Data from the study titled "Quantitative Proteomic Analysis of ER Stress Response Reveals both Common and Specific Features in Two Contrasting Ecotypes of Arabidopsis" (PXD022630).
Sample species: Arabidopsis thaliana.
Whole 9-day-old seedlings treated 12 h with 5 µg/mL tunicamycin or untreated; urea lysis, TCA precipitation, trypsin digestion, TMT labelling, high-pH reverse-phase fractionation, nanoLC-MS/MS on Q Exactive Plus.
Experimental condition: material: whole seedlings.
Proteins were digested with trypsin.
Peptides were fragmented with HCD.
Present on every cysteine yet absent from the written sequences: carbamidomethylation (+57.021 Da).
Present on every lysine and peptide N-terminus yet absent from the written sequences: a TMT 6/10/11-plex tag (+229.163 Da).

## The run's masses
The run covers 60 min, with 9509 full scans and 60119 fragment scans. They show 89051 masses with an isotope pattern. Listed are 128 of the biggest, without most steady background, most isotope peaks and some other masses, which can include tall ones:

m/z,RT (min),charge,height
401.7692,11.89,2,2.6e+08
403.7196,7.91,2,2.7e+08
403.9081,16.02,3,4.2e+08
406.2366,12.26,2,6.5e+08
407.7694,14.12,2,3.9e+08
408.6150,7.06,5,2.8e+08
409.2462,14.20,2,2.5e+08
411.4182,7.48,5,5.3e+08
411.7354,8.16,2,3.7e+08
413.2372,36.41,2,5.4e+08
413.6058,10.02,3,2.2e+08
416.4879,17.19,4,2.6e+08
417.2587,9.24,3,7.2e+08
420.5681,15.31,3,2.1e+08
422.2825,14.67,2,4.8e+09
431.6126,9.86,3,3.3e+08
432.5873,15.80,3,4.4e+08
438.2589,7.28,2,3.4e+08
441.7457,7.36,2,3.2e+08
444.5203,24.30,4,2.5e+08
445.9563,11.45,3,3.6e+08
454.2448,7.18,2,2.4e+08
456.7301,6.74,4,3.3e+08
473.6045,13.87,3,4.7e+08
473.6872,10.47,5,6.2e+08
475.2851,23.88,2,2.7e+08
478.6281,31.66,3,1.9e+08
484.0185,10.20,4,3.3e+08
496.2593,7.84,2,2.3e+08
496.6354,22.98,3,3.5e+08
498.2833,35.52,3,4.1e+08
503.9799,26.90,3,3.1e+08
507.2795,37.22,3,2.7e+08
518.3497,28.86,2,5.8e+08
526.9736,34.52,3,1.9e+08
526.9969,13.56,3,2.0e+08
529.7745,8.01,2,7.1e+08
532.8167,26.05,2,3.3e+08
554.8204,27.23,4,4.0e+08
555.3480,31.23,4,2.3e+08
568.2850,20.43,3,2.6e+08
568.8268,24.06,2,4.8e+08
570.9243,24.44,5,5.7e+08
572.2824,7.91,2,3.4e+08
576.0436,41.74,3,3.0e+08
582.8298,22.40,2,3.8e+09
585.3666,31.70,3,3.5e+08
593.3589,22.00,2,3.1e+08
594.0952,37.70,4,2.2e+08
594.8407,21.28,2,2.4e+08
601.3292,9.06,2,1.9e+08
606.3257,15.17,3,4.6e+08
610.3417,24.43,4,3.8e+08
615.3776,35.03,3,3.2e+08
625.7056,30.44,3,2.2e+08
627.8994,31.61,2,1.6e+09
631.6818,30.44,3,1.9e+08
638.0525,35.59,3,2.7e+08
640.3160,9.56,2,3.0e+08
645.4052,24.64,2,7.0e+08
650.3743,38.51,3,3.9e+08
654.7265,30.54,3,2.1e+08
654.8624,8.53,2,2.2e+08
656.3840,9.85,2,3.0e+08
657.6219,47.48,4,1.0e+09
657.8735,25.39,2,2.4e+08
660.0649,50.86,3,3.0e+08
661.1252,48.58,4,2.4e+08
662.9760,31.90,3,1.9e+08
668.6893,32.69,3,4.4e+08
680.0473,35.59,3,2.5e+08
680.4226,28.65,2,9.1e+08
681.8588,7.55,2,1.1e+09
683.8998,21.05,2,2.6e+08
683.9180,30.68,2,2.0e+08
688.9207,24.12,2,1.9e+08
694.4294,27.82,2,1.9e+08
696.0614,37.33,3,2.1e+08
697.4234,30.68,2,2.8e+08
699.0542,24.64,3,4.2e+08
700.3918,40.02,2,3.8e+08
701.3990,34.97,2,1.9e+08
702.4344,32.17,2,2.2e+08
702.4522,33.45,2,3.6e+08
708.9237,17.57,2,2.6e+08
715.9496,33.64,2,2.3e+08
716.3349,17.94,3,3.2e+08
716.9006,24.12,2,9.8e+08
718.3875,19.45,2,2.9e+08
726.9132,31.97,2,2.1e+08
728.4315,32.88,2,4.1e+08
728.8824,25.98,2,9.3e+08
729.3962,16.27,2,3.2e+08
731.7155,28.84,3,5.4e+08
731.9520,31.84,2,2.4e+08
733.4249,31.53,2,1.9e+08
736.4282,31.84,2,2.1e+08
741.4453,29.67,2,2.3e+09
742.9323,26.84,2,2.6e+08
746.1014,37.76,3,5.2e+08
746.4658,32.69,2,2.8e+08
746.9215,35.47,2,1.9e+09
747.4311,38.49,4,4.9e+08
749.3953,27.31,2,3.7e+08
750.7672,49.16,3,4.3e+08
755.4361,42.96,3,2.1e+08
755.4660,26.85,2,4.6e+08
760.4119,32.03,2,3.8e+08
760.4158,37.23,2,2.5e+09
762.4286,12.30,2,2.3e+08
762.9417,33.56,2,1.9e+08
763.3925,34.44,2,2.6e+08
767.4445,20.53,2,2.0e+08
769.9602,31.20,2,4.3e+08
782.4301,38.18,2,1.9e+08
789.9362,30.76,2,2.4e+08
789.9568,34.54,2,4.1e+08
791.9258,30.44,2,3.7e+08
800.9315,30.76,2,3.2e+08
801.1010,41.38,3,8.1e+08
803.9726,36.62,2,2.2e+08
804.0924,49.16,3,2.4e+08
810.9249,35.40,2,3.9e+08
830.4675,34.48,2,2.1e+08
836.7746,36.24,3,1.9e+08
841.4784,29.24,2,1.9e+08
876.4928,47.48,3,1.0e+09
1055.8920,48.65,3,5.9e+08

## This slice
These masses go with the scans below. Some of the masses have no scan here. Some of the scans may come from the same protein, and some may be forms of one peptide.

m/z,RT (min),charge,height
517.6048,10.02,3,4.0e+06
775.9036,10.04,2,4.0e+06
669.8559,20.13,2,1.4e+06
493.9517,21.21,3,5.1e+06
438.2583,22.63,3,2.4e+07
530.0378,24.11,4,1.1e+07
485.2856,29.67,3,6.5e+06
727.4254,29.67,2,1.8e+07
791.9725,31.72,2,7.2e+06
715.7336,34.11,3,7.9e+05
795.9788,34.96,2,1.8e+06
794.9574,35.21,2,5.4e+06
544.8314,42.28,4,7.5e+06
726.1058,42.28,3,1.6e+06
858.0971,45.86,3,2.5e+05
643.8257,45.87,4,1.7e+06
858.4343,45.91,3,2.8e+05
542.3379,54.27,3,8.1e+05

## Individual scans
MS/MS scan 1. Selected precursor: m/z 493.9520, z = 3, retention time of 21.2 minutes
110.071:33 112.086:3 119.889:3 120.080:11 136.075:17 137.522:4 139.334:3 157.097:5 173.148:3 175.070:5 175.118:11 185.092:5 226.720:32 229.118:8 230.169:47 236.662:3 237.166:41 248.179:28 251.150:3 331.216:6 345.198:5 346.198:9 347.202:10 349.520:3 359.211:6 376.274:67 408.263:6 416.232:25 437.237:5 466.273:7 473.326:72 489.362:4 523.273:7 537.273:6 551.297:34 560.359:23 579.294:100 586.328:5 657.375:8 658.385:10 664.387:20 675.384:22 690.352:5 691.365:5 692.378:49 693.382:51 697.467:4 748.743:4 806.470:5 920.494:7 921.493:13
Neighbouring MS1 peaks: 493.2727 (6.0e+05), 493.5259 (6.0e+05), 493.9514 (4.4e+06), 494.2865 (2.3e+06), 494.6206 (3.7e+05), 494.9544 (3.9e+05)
Ranking: {"EGYIIDSPK": 0.99}
From: 2-oxoglutarate-dependent dioxygenase AOP3 (AOP3, Q945B4)
Annotation:
110.071 33 n/a
112.086 3 n/a
119.889 3 n/a
120.080 11 n/a
136.075 17 Imm-Y
137.522 4 n/a
139.334 3 n/a
157.097 5 internal-SP-CO
173.148 3 n/a
175.070 5 n/a
175.118 11 n/a
185.092 5 internal-SP
226.720 32 n/a
229.118 8 internal-ID
230.169 47 intact tag
236.662 3 n/a
237.166 41 y_2^2+
248.179 28 n/a
251.150 3 n/a
331.216 6 a_1
345.198 5 n/a
346.198 9 n/a
347.202 10 n/a
349.520 3 n/a
359.211 6 b_1
376.274 67 y_1
408.263 6 n/a
416.232 25 b_2
437.237 5 n/a
466.273 7 n/a
473.326 72 y_2
489.362 4 n/a
523.273 7 n/a
537.273 6 n/a
551.297 34 a_3
560.359 23 y_3
579.294 100 b_3
586.328 5 n/a
657.375 8 y_4-H2O
658.385 10 n/a
664.387 20 a_4
675.384 22 y_4
690.352 5 n/a
691.365 5 n/a
692.378 49 b_4
693.382 51 n/a
697.467 4 n/a
748.743 4 n/a
806.470 5 n/a
920.494 7 b_6
921.493 13 n/a

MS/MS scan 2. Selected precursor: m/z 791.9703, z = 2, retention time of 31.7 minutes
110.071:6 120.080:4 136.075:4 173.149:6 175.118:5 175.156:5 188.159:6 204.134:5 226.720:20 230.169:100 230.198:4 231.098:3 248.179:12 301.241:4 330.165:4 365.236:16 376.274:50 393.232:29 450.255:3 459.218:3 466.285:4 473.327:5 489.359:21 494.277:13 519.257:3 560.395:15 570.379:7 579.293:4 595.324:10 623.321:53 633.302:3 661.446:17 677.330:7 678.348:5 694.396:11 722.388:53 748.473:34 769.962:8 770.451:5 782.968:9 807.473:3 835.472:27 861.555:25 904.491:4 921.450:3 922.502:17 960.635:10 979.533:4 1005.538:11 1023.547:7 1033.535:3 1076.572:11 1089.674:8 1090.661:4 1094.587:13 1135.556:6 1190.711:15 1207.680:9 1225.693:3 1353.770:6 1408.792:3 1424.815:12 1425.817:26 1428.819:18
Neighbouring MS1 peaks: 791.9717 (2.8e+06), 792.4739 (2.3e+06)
Ranking: {"YTEVISTALK": 0.99}
From: At1g70770 (F15H11.2, Q9S791)
Annotation:
110.071 6 n/a
120.080 4 n/a
136.075 4 Imm-Y
173.149 6 n/a
175.118 5 n/a
175.156 5 n/a
188.159 6 n/a
204.134 5 n/a
226.720 20 n/a
230.169 100 intact tag
230.198 4 n/a
231.098 3 internal-TE
248.179 12 n/a
301.241 4 n/a
330.165 4 internal-TEV
365.236 16 a_1
376.274 50 y_1
393.232 29 b_1
450.255 3 n/a
459.218 3 n/a
466.285 4 a_2
473.327 5 n/a
489.359 21 y_2
494.277 13 b_2
519.257 3 n/a
560.395 15 y_3
570.379 7 n/a
579.293 4 n/a
595.324 10 a_3
623.321 53 b_3
633.302 3 n/a
661.446 17 y_4
677.330 7 n/a
678.348 5 n/a
694.396 11 a_4
722.388 53 b_4
748.473 34 y_5
769.962 8 n/a
770.451 5 n/a
782.968 9 parent-H2O^2+
807.473 3 a_5
835.472 27 b_5
861.555 25 y_6
904.491 4 b_6-H2O
921.450 3 n/a
922.502 17 b_6
960.635 10 y_7
979.533 4 n/a
1005.538 11 b_7-H2O
1023.547 7 b_7
1033.535 3 n/a
1076.572 11 b_8-H2O
1089.674 8 y_8
1090.661 4 y_8 isotope
1094.587 13 b_8
1135.556 6 n/a
1190.711 15 y_9
1207.680 9 b_9
1225.693 3 n/a
1353.770 6 n/a
1408.792 3 n/a
1424.815 12 n/a
1425.817 26 n/a
1428.819 18 n/a

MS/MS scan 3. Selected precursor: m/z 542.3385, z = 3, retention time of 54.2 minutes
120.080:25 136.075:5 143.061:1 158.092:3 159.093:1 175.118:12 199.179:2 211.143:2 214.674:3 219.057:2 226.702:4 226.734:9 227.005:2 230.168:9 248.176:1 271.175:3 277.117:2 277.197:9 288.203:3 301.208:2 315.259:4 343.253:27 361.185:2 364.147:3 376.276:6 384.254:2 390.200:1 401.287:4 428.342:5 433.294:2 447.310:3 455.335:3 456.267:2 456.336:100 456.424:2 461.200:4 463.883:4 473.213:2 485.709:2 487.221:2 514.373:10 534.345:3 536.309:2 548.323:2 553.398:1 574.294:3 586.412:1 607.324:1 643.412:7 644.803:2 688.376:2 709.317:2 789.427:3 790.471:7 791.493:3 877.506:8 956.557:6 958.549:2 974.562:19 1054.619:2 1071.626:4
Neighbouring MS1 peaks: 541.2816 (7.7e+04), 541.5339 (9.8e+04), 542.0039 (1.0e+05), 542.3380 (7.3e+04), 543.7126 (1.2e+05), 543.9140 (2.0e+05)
Ranking: {"LIPPPSFEILLR at M+1": 0.99}
From: At1g70770 (F15H11.2, Q9S791)
Annotation:
120.080 25 Imm-F
136.075 5 n/a
143.061 1 n/a
158.092 3 y_1-NH3
159.093 1 n/a
175.118 12 y_1
199.179 2 n/a
211.143 2 internal-IP
214.674 3 n/a
219.057 2 n/a
226.702 4 n/a
226.734 9 n/a
227.005 2 n/a
230.168 9 intact tag
248.176 1 n/a
271.175 3 y_2-NH3
277.117 2 internal-FE
277.197 9 n/a
288.203 3 y_2
301.208 2 n/a
315.259 4 a_1
343.253 27 b_1
361.185 2 n/a
364.147 3 internal-SFE
376.276 6 n/a
384.254 2 y_3-NH3
390.200 1 internal-FEI
401.287 4 y_3
428.342 5 a_2
433.294 2 n/a
447.310 3 n/a
455.335 3 n/a
456.267 2 n/a
456.336 100 b_2
456.424 2 n/a
461.200 4 internal-PSFE
463.883 4 n/a
473.213 2 n/a
485.709 2 n/a
487.221 2 n/a
514.373 10 y_4
534.345 3 n/a
536.309 2 y_9^2+
548.323 2 n/a
553.398 1 b_3
574.294 3 n/a
586.412 1 n/a
607.324 1 n/a
643.412 7 y_5
644.803 2 n/a
688.376 2 n/a
709.317 2 n/a
789.427 3 n/a
790.471 7 y_6
791.493 3 n/a
877.506 8 y_7
956.557 6 y_8-H2O
958.549 2 n/a
974.562 19 y_8
1054.619 2 n/a
1071.626 4 y_9

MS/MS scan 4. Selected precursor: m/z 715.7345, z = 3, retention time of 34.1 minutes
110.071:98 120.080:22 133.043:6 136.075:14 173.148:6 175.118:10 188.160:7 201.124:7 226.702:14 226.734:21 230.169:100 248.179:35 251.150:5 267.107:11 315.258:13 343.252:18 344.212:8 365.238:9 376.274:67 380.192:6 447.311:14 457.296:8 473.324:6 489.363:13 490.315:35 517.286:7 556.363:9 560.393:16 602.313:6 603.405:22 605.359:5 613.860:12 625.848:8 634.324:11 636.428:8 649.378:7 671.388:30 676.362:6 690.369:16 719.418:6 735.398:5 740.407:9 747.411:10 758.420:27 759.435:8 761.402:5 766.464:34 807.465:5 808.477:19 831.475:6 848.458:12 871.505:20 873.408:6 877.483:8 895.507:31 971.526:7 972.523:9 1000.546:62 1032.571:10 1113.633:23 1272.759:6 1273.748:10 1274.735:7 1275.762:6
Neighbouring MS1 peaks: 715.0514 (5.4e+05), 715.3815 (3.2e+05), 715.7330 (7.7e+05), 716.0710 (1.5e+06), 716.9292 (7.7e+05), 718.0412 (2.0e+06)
Ranking: {"NLVDSLELHEYINK": 0.99}
From: At1g70770 (F15H11.2, Q9S791)
Annotation:
110.071 98 Imm-H
120.080 22 n/a
133.043 6 n/a
136.075 14 Imm-Y
173.148 6 n/a
175.118 10 n/a
188.160 7 n/a
201.124 7 internal-SL
226.702 14 n/a
226.734 21 n/a
230.169 100 intact tag
248.179 35 n/a
251.150 5 internal-LH
267.107 11 internal-HE
315.258 13 n/a
343.252 18 n/a
344.212 8 b_1
365.238 9 n/a
376.274 67 y_1
380.192 6 internal-ELH
447.311 14 n/a
457.296 8 b_2
473.324 6 n/a
489.363 13 n/a
490.315 35 y_2
517.286 7 n/a
556.363 9 b_3
560.393 16 n/a
602.313 6 n/a
603.405 22 y_3
605.359 5 n/a
613.860 12 n/a
625.848 8 b_9^2+
634.324 11 n/a
636.428 8 n/a
649.378 7 n/a
671.388 30 b_4
676.362 6 n/a
690.369 16 b_10^2+
719.418 6 n/a
735.398 5 n/a
740.407 9 b_5-H2O
747.411 10 n/a
758.420 27 b_5
759.435 8 b_5 isotope
761.402 5 n/a
766.464 34 y_4
807.465 5 n/a
808.477 19 n/a
831.475 6 n/a
848.458 12 n/a
871.505 20 b_6
873.408 6 n/a
877.483 8 n/a
895.507 31 y_5
971.526 7 n/a
972.523 9 n/a
1000.546 62 b_7
1032.571 10 y_6
1113.633 23 b_8
1272.759 6 n/a
1273.748 10 n/a
1274.735 7 n/a
1275.762 6 n/a
Likely interfering peptide: TDTSITCETVGDFIK/3 at m/z 715.71, with 489.363 = y_2, 634.324 = b_4, 636.428 = y_3, 747.411 = b_5, 808.477 = y_5, 848.458 = b_6

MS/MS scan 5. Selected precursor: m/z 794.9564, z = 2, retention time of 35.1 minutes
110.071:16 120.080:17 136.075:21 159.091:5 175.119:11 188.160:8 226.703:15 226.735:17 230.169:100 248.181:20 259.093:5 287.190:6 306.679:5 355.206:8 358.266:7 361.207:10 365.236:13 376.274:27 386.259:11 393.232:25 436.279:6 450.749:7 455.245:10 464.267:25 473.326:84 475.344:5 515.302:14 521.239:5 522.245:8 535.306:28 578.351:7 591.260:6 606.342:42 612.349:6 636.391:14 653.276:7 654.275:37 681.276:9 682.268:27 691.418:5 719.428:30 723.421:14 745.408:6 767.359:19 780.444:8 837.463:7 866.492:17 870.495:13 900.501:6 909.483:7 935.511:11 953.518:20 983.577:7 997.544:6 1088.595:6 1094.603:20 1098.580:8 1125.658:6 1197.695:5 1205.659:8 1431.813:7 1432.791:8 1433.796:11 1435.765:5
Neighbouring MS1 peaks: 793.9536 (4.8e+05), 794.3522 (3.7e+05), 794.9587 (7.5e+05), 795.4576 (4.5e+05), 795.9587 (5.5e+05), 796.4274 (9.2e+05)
Ranking: {"YAAALFSYPK": 0.99}
From: 2-oxoglutarate-dependent dioxygenase AOP3 (AOP3, Q945B4)
Annotation:
110.071 16 n/a
120.080 17 Imm-F
136.075 21 Imm-Y
159.091 5 n/a
175.119 11 n/a
188.160 8 n/a
226.703 15 n/a
226.735 17 n/a
230.169 100 intact tag
248.181 20 n/a
259.093 5 n/a
287.190 6 n/a
306.679 5 n/a
355.206 8 n/a
358.266 7 y_1-H2O
361.207 10 n/a
365.236 13 a_1
376.274 27 y_1
386.259 11 n/a
393.232 25 b_1
436.279 6 a_2
450.749 7 n/a
455.245 10 n/a
464.267 25 b_2
473.326 84 y_2
475.344 5 n/a
515.302 14 n/a
521.239 5 n/a
522.245 8 n/a
535.306 28 b_3
578.351 7 a_4
591.260 6 n/a
606.342 42 b_4
612.349 6 n/a
636.391 14 y_3
653.276 7 n/a
654.275 37 n/a
681.276 9 n/a
682.268 27 n/a
691.418 5 n/a
719.428 30 b_5
723.421 14 y_4
745.408 6 n/a
767.359 19 n/a
780.444 8 n/a
837.463 7 n/a
866.492 17 b_6
870.495 13 y_5
900.501 6 n/a
909.483 7 n/a
935.511 11 b_7-H2O
953.518 20 b_7
983.577 7 y_6
997.544 6 n/a
1088.595 6 n/a
1094.603 20 n/a
1098.580 8 b_8-H2O
1125.658 6 y_8
1197.695 5 n/a
1205.659 8 n/a
1431.813 7 n/a
1432.791 8 n/a
1433.796 11 n/a
1435.765 5 n/a

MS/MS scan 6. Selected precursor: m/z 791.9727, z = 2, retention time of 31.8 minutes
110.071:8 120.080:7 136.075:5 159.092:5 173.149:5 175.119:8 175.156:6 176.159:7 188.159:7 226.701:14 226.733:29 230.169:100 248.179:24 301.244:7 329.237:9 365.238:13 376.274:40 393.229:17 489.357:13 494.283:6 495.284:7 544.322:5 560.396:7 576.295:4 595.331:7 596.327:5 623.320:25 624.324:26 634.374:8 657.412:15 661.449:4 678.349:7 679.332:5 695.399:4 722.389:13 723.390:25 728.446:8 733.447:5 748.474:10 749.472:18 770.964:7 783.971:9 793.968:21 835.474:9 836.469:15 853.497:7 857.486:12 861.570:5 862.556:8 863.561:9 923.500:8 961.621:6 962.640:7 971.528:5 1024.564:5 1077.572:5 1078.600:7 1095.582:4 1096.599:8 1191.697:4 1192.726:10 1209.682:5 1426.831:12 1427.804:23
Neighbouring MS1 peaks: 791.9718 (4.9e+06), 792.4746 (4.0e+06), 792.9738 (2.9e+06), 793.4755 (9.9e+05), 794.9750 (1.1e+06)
Same precursor as scan 2 and at about the same time. Recurring here: scan 2's b_4, b_5, y_1, y_2, y_3, y_4, y_5 and y_6.
Ranking: {"YTEVISTALK": 0.99}
From: At1g70770 (F15H11.2, Q9S791)
Annotation:
110.071 8 n/a
120.080 7 n/a
136.075 5 Imm-Y
159.092 5 n/a
173.149 5 n/a
175.119 8 n/a
175.156 6 n/a
176.159 7 n/a
188.159 7 n/a
226.701 14 n/a
226.733 29 n/a
230.169 100 intact tag
248.179 24 n/a
301.244 7 n/a
329.237 9 n/a
365.238 13 a_1
376.274 40 y_1
393.229 17 b_1
489.357 13 y_2
494.283 6 b_2
495.284 7 n/a
544.322 5 n/a
560.396 7 y_3
576.295 4 n/a
595.331 7 a_3
596.327 5 a_3 isotope
623.320 25 b_3
624.324 26 n/a
634.374 8 n/a
657.412 15 n/a
661.449 4 y_4
678.349 7 n/a
679.332 5 n/a
695.399 4 n/a
722.389 13 b_4
723.390 25 n/a
728.446 8 n/a
733.447 5 n/a
748.474 10 y_5
749.472 18 n/a
770.964 7 n/a
783.971 9 n/a
793.968 21 n/a
835.474 9 b_5
836.469 15 n/a
853.497 7 n/a
857.486 12 n/a
861.570 5 y_6
862.556 8 n/a
863.561 9 n/a
923.500 8 n/a
961.621 6 n/a
962.640 7 n/a
971.528 5 n/a
1024.564 5 n/a
1077.572 5 n/a
1078.600 7 n/a
1095.582 4 n/a
1096.599 8 n/a
1191.697 4 n/a
1192.726 10 n/a
1209.682 5 n/a
1426.831 12 n/a
1427.804 23 n/a

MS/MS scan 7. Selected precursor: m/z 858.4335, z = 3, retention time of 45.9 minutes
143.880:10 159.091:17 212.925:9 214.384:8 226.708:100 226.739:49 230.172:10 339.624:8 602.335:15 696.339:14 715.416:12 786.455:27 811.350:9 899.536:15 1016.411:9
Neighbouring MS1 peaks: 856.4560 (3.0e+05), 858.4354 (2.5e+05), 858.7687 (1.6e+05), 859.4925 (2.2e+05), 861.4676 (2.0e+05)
Ranking: {"EATAIAIWSVTQNFDCCK at M+1": 0.90}
From: At1g70770 (F15H11.2, Q9S791)
Annotation:
143.880 10 n/a
159.091 17 Imm-W
212.925 9 n/a
214.384 8 n/a
226.708 100 n/a
226.739 49 n/a
230.172 10 intact tag
339.624 8 n/a
602.335 15 b_4
696.339 14 y_3
715.416 12 b_5
786.455 27 b_6
811.350 9 y_4
899.536 15 b_7
1016.411 9 n/a

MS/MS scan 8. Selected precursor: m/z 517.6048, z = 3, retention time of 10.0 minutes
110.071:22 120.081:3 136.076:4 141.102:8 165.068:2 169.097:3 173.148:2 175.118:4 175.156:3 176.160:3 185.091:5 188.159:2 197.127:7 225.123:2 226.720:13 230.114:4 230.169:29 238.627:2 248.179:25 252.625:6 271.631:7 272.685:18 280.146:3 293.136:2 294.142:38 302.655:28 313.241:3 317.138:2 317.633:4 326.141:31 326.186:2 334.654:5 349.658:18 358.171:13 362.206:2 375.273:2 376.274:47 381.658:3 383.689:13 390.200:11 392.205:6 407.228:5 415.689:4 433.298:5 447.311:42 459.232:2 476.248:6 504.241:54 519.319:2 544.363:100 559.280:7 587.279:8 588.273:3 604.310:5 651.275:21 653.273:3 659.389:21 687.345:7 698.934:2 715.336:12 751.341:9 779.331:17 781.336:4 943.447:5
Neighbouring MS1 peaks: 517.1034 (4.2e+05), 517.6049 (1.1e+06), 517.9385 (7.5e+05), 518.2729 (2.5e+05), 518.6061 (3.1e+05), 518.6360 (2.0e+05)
Ranking: {"CNM(ox)QIDPAK": 0.99}
From: Mitochondrial phosphate carrier protein 3, mitochondrial (MPT3, Q9FMU6)
Annotation:
110.071 22 n/a
120.081 3 n/a
136.076 4 n/a
141.102 8 internal-PA-CO
165.068 2 n/a
169.097 3 internal-PA
173.148 2 n/a
175.118 4 n/a
175.156 3 n/a
176.160 3 n/a
185.091 5 n/a
188.159 2 n/a
197.127 7 n/a
225.123 2 n/a
226.720 13 n/a
230.114 4 n/a
230.169 29 intact tag
238.627 2 n/a
248.179 25 n/a
252.625 6 n/a
271.631 7 n/a
272.685 18 y_3^2+
280.146 3 n/a
293.136 2 n/a
294.142 38 n/a
302.655 28 n/a
313.241 3 n/a
317.138 2 n/a
317.633 4 n/a
326.141 31 n/a
326.186 2 n/a
334.654 5 n/a
349.658 18 n/a
358.171 13 n/a
362.206 2 a_1
375.273 2 n/a
376.274 47 y_1
381.658 3 n/a
383.689 13 n/a
390.200 11 b_1
392.205 6 n/a
407.228 5 n/a
415.689 4 n/a
433.298 5 n/a
447.311 42 y_2
459.232 2 n/a
476.248 6 a_2
504.241 54 b_2
519.319 2 n/a
544.363 100 y_3
559.280 7 n/a
587.279 8 b_3-CH4SO
588.273 3 b_3-CH4SO isotope
604.310 5 n/a
651.275 21 b_3
653.273 3 n/a
659.389 21 y_4
687.345 7 n/a
698.934 2 n/a
715.336 12 b_4-CH4SO
751.341 9 a_4
779.331 17 b_4
781.336 4 n/a
943.447 5 b_6-CH4SO

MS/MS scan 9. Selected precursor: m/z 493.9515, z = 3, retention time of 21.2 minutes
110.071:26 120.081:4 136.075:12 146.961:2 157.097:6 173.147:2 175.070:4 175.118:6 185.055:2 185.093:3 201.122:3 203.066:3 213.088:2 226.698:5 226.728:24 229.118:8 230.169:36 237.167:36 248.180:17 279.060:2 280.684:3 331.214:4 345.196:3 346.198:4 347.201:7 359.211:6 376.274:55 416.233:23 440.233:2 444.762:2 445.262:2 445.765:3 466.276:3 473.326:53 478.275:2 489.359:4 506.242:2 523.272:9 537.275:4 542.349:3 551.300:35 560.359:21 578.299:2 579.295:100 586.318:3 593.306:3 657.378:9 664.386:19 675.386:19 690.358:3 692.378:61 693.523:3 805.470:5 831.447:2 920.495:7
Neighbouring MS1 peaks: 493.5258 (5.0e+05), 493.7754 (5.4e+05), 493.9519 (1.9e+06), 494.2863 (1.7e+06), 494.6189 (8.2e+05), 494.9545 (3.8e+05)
The same precursor as scan 1 and at about the same time. Recurring here: scan 1's b_3, b_4, b_6, y_1, y_2, y_2^2+, y_3 and y_4.
Ranking: {"EGYIIDSPK": 0.99}
From: 2-oxoglutarate-dependent dioxygenase AOP3 (AOP3, Q945B4)
Annotation:
110.071 26 n/a
120.081 4 n/a
136.075 12 Imm-Y
146.961 2 n/a
157.097 6 internal-SP-CO
173.147 2 n/a
175.070 4 internal-DS-CO
175.118 6 n/a
185.055 2 internal-DS-H2O
185.093 3 internal-SP
201.122 3 internal-ID-CO
203.066 3 internal-DS
213.088 2 n/a
226.698 5 n/a
226.728 24 n/a
229.118 8 internal-ID
230.169 36 intact tag
237.167 36 y_2^2+
248.180 17 n/a
279.060 2 n/a
280.684 3 y_3^2+
331.214 4 a_1
345.196 3 n/a
346.198 4 n/a
347.201 7 n/a
359.211 6 b_1
376.274 55 y_1
416.233 23 b_2
440.233 2 n/a
444.762 2 n/a
445.262 2 n/a
445.765 3 n/a
466.276 3 n/a
473.326 53 y_2
478.275 2 n/a
489.359 4 n/a
506.242 2 n/a
523.272 9 n/a
537.275 4 n/a
542.349 3 y_3-H2O
551.300 35 a_3
560.359 21 y_3
578.299 2 n/a
579.295 100 b_3
586.318 3 n/a
593.306 3 n/a
657.378 9 y_4-H2O
664.386 19 a_4
675.386 19 y_4
690.358 3 n/a
692.378 61 b_4
693.523 3 n/a
805.470 5 b_5
831.447 2 n/a
920.495 7 b_6

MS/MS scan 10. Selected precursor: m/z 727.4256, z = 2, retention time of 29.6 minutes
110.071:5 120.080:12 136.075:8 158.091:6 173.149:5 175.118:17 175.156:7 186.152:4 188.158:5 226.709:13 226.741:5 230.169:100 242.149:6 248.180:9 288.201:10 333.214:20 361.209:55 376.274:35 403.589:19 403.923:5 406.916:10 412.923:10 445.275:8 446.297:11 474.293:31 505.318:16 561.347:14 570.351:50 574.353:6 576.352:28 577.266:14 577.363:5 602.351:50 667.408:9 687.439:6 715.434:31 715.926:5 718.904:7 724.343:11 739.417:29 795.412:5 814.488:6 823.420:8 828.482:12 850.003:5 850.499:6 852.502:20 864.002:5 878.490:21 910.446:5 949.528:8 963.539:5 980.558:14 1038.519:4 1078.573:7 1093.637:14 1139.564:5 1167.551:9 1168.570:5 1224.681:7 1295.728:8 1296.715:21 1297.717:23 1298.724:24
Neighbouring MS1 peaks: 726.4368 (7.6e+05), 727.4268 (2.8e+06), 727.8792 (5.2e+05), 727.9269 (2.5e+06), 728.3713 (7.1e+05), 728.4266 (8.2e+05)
Ranking: {"MIQLYAEK": 0.99}
From: 2-oxoglutarate-dependent dioxygenase AOP3 (AOP3, Q945B4)
Annotation:
110.071 5 n/a
120.080 12 n/a
136.075 8 Imm-Y
158.091 6 n/a
173.149 5 n/a
175.118 17 n/a
175.156 7 n/a
186.152 4 n/a
188.158 5 n/a
226.709 13 n/a
226.741 5 n/a
230.169 100 intact tag
242.149 6 internal-IQ
248.180 9 n/a
288.201 10 n/a
333.214 20 a_1
361.209 55 b_1
376.274 35 y_1
403.589 19 n/a
403.923 5 n/a
406.916 10 n/a
412.923 10 n/a
445.275 8 n/a
446.297 11 a_2
474.293 31 b_2
505.318 16 y_2
561.347 14 n/a
570.351 50 n/a
574.353 6 a_3
576.352 28 y_3
577.266 14 n/a
577.363 5 y_3 isotope
602.351 50 b_3
667.408 9 n/a
687.439 6 a_4
715.434 31 b_4
715.926 5 n/a
718.904 7 parent-NH3^2+
724.343 11 n/a
739.417 29 y_4
795.412 5 n/a
814.488 6 n/a
823.420 8 n/a
828.482 12 n/a
850.003 5 n/a
850.499 6 a_5
852.502 20 y_5
864.002 5 n/a
878.490 21 b_5
910.446 5 n/a
949.528 8 b_6
963.539 5 y_6-NH3
980.558 14 y_6
1038.519 4 n/a
1078.573 7 b_7
1093.637 14 y_7
1139.564 5 n/a
1167.551 9 n/a
1168.570 5 n/a
1224.681 7 n/a
1295.728 8 n/a
1296.715 21 n/a
1297.717 23 n/a
1298.724 24 n/a

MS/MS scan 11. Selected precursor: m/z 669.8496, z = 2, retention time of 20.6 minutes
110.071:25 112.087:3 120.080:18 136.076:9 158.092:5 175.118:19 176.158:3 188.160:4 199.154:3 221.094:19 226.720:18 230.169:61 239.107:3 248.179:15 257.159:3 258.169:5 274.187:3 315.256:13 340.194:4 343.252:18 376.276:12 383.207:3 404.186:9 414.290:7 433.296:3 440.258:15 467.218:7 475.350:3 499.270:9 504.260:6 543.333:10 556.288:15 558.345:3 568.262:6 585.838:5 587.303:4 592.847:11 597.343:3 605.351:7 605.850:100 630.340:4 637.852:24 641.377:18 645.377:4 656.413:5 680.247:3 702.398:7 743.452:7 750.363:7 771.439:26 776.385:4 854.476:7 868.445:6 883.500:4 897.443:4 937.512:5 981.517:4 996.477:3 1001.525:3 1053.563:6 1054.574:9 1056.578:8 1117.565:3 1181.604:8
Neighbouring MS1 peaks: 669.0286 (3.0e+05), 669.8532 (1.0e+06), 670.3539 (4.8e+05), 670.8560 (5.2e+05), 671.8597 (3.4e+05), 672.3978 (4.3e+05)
Ranking: {"LAELDM(ox)M(ox)VR": 0.99}
From: 2-oxoglutarate-dependent dioxygenase AOP3 (AOP3, Q945B4)
Annotation:
110.071 25 n/a
112.087 3 Imm-R-NH3
120.080 18 n/a
136.076 9 n/a
158.092 5 y_1-NH3
175.118 19 y_1
176.158 3 n/a
188.160 4 n/a
199.154 3 n/a
221.094 19 n/a
226.720 18 n/a
230.169 61 intact tag
239.107 3 n/a
248.179 15 n/a
257.159 3 y_2-NH3
258.169 5 n/a
274.187 3 y_2
315.256 13 a_1
340.194 4 n/a
343.252 18 b_1
376.276 12 n/a
383.207 3 n/a
404.186 9 y_3-NH3
414.290 7 b_2
433.296 3 n/a
440.258 15 n/a
467.218 7 n/a
475.350 3 n/a
499.270 9 n/a
504.260 6 y_4-CH4SO
543.333 10 b_3
556.288 15 n/a
558.345 3 n/a
568.262 6 y_4
585.838 5 n/a
587.303 4 n/a
592.847 11 n/a
597.343 3 n/a
605.351 7 n/a
605.850 100 n/a
630.340 4 n/a
637.852 24 parent-CH4SO^2+
641.377 18 n/a
645.377 4 n/a
656.413 5 b_4
680.247 3 n/a
702.398 7 n/a
743.452 7 a_5
750.363 7 n/a
771.439 26 b_5
776.385 4 n/a
854.476 7 b_6-CH4SO
868.445 6 n/a
883.500 4 n/a
897.443 4 n/a
937.512 5 n/a
981.517 4 n/a
996.477 3 n/a
1001.525 3 b_7-CH4SO
1053.563 6 n/a
1054.574 9 n/a
1056.578 8 n/a
1117.565 3 n/a
1181.604 8 n/a

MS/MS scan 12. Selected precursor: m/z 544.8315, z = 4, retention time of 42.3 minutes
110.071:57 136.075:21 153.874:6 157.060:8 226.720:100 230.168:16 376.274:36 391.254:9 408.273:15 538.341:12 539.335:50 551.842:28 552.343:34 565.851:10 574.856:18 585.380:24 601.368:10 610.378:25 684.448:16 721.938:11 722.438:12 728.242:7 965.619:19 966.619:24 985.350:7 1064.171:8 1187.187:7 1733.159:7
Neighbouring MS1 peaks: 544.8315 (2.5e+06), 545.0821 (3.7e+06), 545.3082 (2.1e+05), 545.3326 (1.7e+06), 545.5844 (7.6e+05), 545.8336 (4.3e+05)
Ranking: {"LIEVPLAHIPEPVYK": 0.90}
From: At1g70770 (F15H11.2, Q9S791)
Annotation:
110.071 57 Imm-H
136.075 21 Imm-Y
153.874 6 n/a
157.060 8 n/a
226.720 100 n/a
230.168 16 intact tag
376.274 36 y_1
391.254 9 n/a
408.273 15 n/a
538.341 12 n/a
539.335 50 y_2
551.842 28 b_8^2+
552.343 34 b_8^2+ isotope
565.851 10 n/a
574.856 18 n/a
585.380 24 b_3
601.368 10 n/a
610.378 25 n/a
684.448 16 b_4
721.938 11 n/a
722.438 12 n/a
728.242 7 n/a
965.619 19 b_7
966.619 24 n/a
985.350 7 n/a
1064.171 8 n/a
1187.187 7 n/a
1733.159 7 n/a

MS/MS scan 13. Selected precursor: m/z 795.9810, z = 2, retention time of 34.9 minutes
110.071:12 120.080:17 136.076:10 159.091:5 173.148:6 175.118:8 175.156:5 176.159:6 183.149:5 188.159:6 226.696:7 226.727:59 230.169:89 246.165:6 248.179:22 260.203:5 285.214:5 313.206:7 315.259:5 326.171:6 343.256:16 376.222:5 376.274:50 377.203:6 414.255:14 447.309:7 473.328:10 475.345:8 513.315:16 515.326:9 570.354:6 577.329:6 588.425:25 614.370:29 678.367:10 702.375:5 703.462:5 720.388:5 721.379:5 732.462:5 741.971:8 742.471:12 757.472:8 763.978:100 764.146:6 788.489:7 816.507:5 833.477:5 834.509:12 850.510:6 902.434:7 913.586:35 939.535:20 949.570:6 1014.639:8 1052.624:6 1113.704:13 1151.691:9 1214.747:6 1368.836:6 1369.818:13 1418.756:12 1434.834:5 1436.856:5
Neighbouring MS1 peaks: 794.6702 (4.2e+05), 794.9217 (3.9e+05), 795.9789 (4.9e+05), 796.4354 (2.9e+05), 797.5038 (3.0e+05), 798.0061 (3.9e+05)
Ranking: {"M(ox)TVTPLDLVK": 0.99}
From: Mitochondrial phosphate carrier protein 3, mitochondrial (MPT3, Q9FMU6)
Annotation:
110.071 12 n/a
120.080 17 n/a
136.076 10 n/a
159.091 5 n/a
173.148 6 n/a
175.118 8 n/a
175.156 5 n/a
176.159 6 n/a
183.149 5 n/a
188.159 6 n/a
226.696 7 n/a
226.727 59 n/a
230.169 89 intact tag
246.165 6 n/a
248.179 22 n/a
260.203 5 n/a
285.214 5 n/a
313.206 7 n/a
315.259 5 n/a
326.171 6 internal-PLD
343.256 16 n/a
376.222 5 n/a
376.274 50 y_1
377.203 6 b_1
414.255 14 b_2-CH4SO
447.309 7 n/a
473.328 10 n/a
475.345 8 y_2
513.315 16 b_3-CH4SO
515.326 9 n/a
570.354 6 n/a
577.329 6 b_3
588.425 25 y_3
614.370 29 b_4-CH4SO
678.367 10 b_4
702.375 5 n/a
703.462 5 y_4
720.388 5 n/a
721.379 5 n/a
732.462 5 n/a
741.971 8 n/a
742.471 12 n/a
757.472 8 n/a
763.978 100 parent-CH4SO^2+
764.146 6 n/a
788.489 7 n/a
816.507 5 n/a
833.477 5 n/a
834.509 12 n/a
850.510 6 n/a
902.434 7 n/a
913.586 35 y_6
939.535 20 b_7-CH4SO
949.570 6 n/a
1014.639 8 y_7
1052.624 6 b_8-CH4SO
1113.704 13 y_8
1151.691 9 b_9-CH4SO
1214.747 6 y_9
1368.836 6 n/a
1369.818 13 n/a
1418.756 12 n/a
1434.834 5 n/a
1436.856 5 n/a

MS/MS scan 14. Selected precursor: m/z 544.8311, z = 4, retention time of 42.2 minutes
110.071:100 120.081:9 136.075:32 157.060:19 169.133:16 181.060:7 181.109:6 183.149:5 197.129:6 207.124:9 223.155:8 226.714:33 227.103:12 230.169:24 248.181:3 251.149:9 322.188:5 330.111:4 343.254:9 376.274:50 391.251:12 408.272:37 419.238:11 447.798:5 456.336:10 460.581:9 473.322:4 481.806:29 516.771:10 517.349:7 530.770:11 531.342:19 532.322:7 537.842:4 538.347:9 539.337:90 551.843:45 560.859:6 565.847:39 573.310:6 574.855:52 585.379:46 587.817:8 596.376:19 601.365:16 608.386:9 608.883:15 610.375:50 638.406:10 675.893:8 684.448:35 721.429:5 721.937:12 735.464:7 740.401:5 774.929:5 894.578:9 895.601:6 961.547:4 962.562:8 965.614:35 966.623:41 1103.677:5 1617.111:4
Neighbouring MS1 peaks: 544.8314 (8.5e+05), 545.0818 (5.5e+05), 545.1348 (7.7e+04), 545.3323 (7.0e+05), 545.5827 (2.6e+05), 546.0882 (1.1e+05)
Same precursor as scan 12 and at about the same time. Recurring here: scan 12's b_3, b_4, b_7, b_8^2+, y_1 and y_2.
Ranking: {"LIEVPLAHIPEPVYK": 0.99}
From: At1g70770 (F15H11.2, Q9S791)
Annotation:
110.071 100 Imm-H
120.081 9 n/a
136.075 32 Imm-Y
157.060 19 n/a
169.133 16 internal-VP-CO
181.060 7 n/a
181.109 6 n/a
183.149 5 n/a
197.129 6 internal-VP
207.124 9 n/a
223.155 8 internal-HI-CO
226.714 33 n/a
227.103 12 internal-PE
230.169 24 intact tag
248.181 3 n/a
251.149 9 internal-HI
322.188 5 internal-LAH
330.111 4 n/a
343.254 9 b_1
376.274 50 y_1
391.251 12 n/a
408.272 37 n/a
419.238 11 internal-PLAH
447.798 5 n/a
456.336 10 b_2
460.581 9 n/a
473.322 4 n/a
481.806 29 n/a
516.771 10 n/a
517.349 7 n/a
530.770 11 n/a
531.342 19 n/a
532.322 7 internal-PLAHI
537.842 4 n/a
538.347 9 n/a
539.337 90 y_2
551.843 45 b_8^2+
560.859 6 n/a
565.847 39 n/a
573.310 6 n/a
574.855 52 n/a
585.379 46 b_3
587.817 8 n/a
596.376 19 n/a
601.365 16 n/a
608.386 9 b_9^2+
608.883 15 n/a
610.375 50 n/a
638.406 10 y_3
675.893 8 n/a
684.448 35 b_4
721.429 5 b_11^2+
721.937 12 n/a
735.464 7 y_4
740.401 5 n/a
774.929 5 n/a
894.578 9 b_6
895.601 6 n/a
961.547 4 y_6
962.562 8 n/a
965.614 35 b_7
966.623 41 b_7 isotope
1103.677 5 n/a
1617.111 4 n/a

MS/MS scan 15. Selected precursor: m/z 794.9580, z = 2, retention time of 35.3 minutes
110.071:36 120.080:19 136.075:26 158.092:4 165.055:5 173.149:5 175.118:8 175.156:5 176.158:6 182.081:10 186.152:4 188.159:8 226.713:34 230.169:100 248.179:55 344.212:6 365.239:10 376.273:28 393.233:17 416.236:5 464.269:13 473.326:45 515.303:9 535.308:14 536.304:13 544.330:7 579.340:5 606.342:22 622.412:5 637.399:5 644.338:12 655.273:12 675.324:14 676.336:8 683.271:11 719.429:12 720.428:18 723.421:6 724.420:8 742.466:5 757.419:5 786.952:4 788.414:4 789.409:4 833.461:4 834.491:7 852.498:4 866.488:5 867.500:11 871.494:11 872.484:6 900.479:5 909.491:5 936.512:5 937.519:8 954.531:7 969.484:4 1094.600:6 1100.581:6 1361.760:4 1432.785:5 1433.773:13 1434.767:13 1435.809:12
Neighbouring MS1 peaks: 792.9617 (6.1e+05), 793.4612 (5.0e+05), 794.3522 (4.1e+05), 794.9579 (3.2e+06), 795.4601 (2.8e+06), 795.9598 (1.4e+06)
Same precursor as scan 5 and at about the same time. The peaks in common include scan 5's b_2, b_3, b_4, b_5, b_6, y_1, y_2 and y_4.
Ranking: {"YAAALFSYPK": 0.99}
From: 2-oxoglutarate-dependent dioxygenase AOP3 (AOP3, Q945B4)
Annotation:
110.071 36 n/a
120.080 19 Imm-F
136.075 26 Imm-Y
158.092 4 n/a
165.055 5 n/a
173.149 5 n/a
175.118 8 n/a
175.156 5 n/a
176.158 6 n/a
182.081 10 n/a
186.152 4 n/a
188.159 8 n/a
226.713 34 n/a
230.169 100 intact tag
248.179 55 n/a
344.212 6 n/a
365.239 10 a_1
376.273 28 y_1
393.233 17 b_1
416.236 5 n/a
464.269 13 b_2
473.326 45 y_2
515.303 9 n/a
535.308 14 b_3
536.304 13 n/a
544.330 7 n/a
579.340 5 n/a
606.342 22 b_4
622.412 5 n/a
637.399 5 n/a
644.338 12 n/a
655.273 12 n/a
675.324 14 n/a
676.336 8 n/a
683.271 11 n/a
719.429 12 b_5
720.428 18 n/a
723.421 6 y_4
724.420 8 n/a
742.466 5 n/a
757.419 5 n/a
786.952 4 n/a
788.414 4 n/a
789.409 4 n/a
833.461 4 n/a
834.491 7 n/a
852.498 4 n/a
866.488 5 b_6
867.500 11 n/a
871.494 11 n/a
872.484 6 n/a
900.479 5 n/a
909.491 5 n/a
936.512 5 n/a
937.519 8 n/a
954.531 7 n/a
969.484 4 n/a
1094.600 6 n/a
1100.581 6 n/a
1361.760 4 n/a
1432.785 5 n/a
1433.773 13 n/a
1434.767 13 n/a
1435.809 12 n/a

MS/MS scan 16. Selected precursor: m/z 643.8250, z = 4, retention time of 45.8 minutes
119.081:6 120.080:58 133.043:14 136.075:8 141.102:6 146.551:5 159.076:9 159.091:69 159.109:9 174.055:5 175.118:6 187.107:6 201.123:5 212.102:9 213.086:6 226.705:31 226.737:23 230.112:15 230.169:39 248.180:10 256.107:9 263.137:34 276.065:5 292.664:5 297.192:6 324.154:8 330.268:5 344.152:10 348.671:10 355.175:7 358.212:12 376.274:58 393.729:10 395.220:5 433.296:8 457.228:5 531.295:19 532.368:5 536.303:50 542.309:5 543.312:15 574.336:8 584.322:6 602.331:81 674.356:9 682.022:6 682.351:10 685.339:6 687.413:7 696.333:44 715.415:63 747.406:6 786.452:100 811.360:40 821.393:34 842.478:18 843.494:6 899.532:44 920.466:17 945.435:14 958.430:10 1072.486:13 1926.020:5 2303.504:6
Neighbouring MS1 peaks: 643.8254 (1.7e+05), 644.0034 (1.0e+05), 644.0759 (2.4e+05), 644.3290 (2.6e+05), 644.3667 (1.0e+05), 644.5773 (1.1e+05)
Ranking: {"EATAIAIWSVTQNFDCCK": 0.99}
From: At1g70770 (F15H11.2, Q9S791)
Annotation:
119.081 6 n/a
120.080 58 Imm-F
133.043 14 Imm-C(cam)
136.075 8 n/a
141.102 6 n/a
146.551 5 n/a
159.076 9 n/a
159.091 69 Imm-W
159.109 9 internal-SV-CO
174.055 5 n/a
175.118 6 n/a
187.107 6 internal-SV
201.123 5 internal-VT
212.102 9 internal-TQ-H2O
213.086 6 n/a
226.705 31 n/a
226.737 23 n/a
230.112 15 internal-TQ
230.169 39 intact tag
248.180 10 n/a
256.107 9 n/a
263.137 34 n/a
276.065 5 internal-DC
292.664 5 n/a
297.192 6 n/a
324.154 8 n/a
330.268 5 n/a
344.152 10 internal-TQN
348.671 10 y_3^2+
355.175 7 n/a
358.212 12 n/a
376.274 58 y_1
393.729 10 n/a
395.220 5 n/a
433.296 8 n/a
457.228 5 n/a
531.295 19 b_3
532.368 5 n/a
536.303 50 y_2
542.309 5 n/a
543.312 15 n/a
574.336 8 a_4
584.322 6 b_4-H2O
602.331 81 b_4
674.356 9 n/a
682.022 6 n/a
682.351 10 n/a
685.339 6 n/a
687.413 7 a_5
696.333 44 y_3
715.415 63 b_5
747.406 6 n/a
786.452 100 b_6
811.360 40 y_4
821.393 34 n/a
842.478 18 n/a
843.494 6 n/a
899.532 44 b_7
920.466 17 n/a
945.435 14 n/a
958.430 10 y_5
1072.486 13 n/a
1926.020 5 n/a
2303.504 6 n/a

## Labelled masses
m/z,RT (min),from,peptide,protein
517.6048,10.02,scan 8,CNM(ox)QIDPAK,MPT3
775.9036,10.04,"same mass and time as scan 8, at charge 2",CNM(ox)QIDPAK,MPT3
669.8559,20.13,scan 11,LAELDM(ox)M(ox)VR,AOP3
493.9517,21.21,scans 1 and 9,EGYIIDSPK,AOP3
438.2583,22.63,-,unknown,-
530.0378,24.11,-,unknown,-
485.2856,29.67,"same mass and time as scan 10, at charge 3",MIQLYAEK,AOP3
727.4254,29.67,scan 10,MIQLYAEK,AOP3
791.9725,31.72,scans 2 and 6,YTEVISTALK,F15H11.2
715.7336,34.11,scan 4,NLVDSLELHEYINK,F15H11.2
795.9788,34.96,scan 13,M(ox)TVTPLDLVK,MPT3
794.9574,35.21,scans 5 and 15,YAAALFSYPK,AOP3
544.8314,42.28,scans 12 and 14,LIEVPLAHIPEPVYK,F15H11.2
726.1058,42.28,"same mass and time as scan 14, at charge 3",LIEVPLAHIPEPVYK,F15H11.2
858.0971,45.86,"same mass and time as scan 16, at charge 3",EATAIAIWSVTQNFDCCK,F15H11.2
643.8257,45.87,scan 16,EATAIAIWSVTQNFDCCK,F15H11.2
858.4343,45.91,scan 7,EATAIAIWSVTQNFDCCK at M+1,F15H11.2
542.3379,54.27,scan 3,LIPPPSFEILLR at M+1,F15H11.2

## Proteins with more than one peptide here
- Scans 1, 5, 9, 10, 11 and 15: 4 peptides of 2-oxoglutarate-dependent dioxygenase AOP3 (AOP3, Q945B4). These scans cover residues 122-138 and 347-365 of its 410 residues.
- Scans 2, 3, 4, 6, 7, 12, 14 and 16: 5 peptides of At1g70770 (F15H11.2, Q9S791). These scans cover residues 203-217, 376-387, 449-466 and 586-609 of its 610 residues.
- Scans 8 and 13: 2 peptides of Mitochondrial phosphate carrier protein 3, mitochondrial (MPT3, Q9FMU6). These scans cover residues 94-112 of its 375 residues.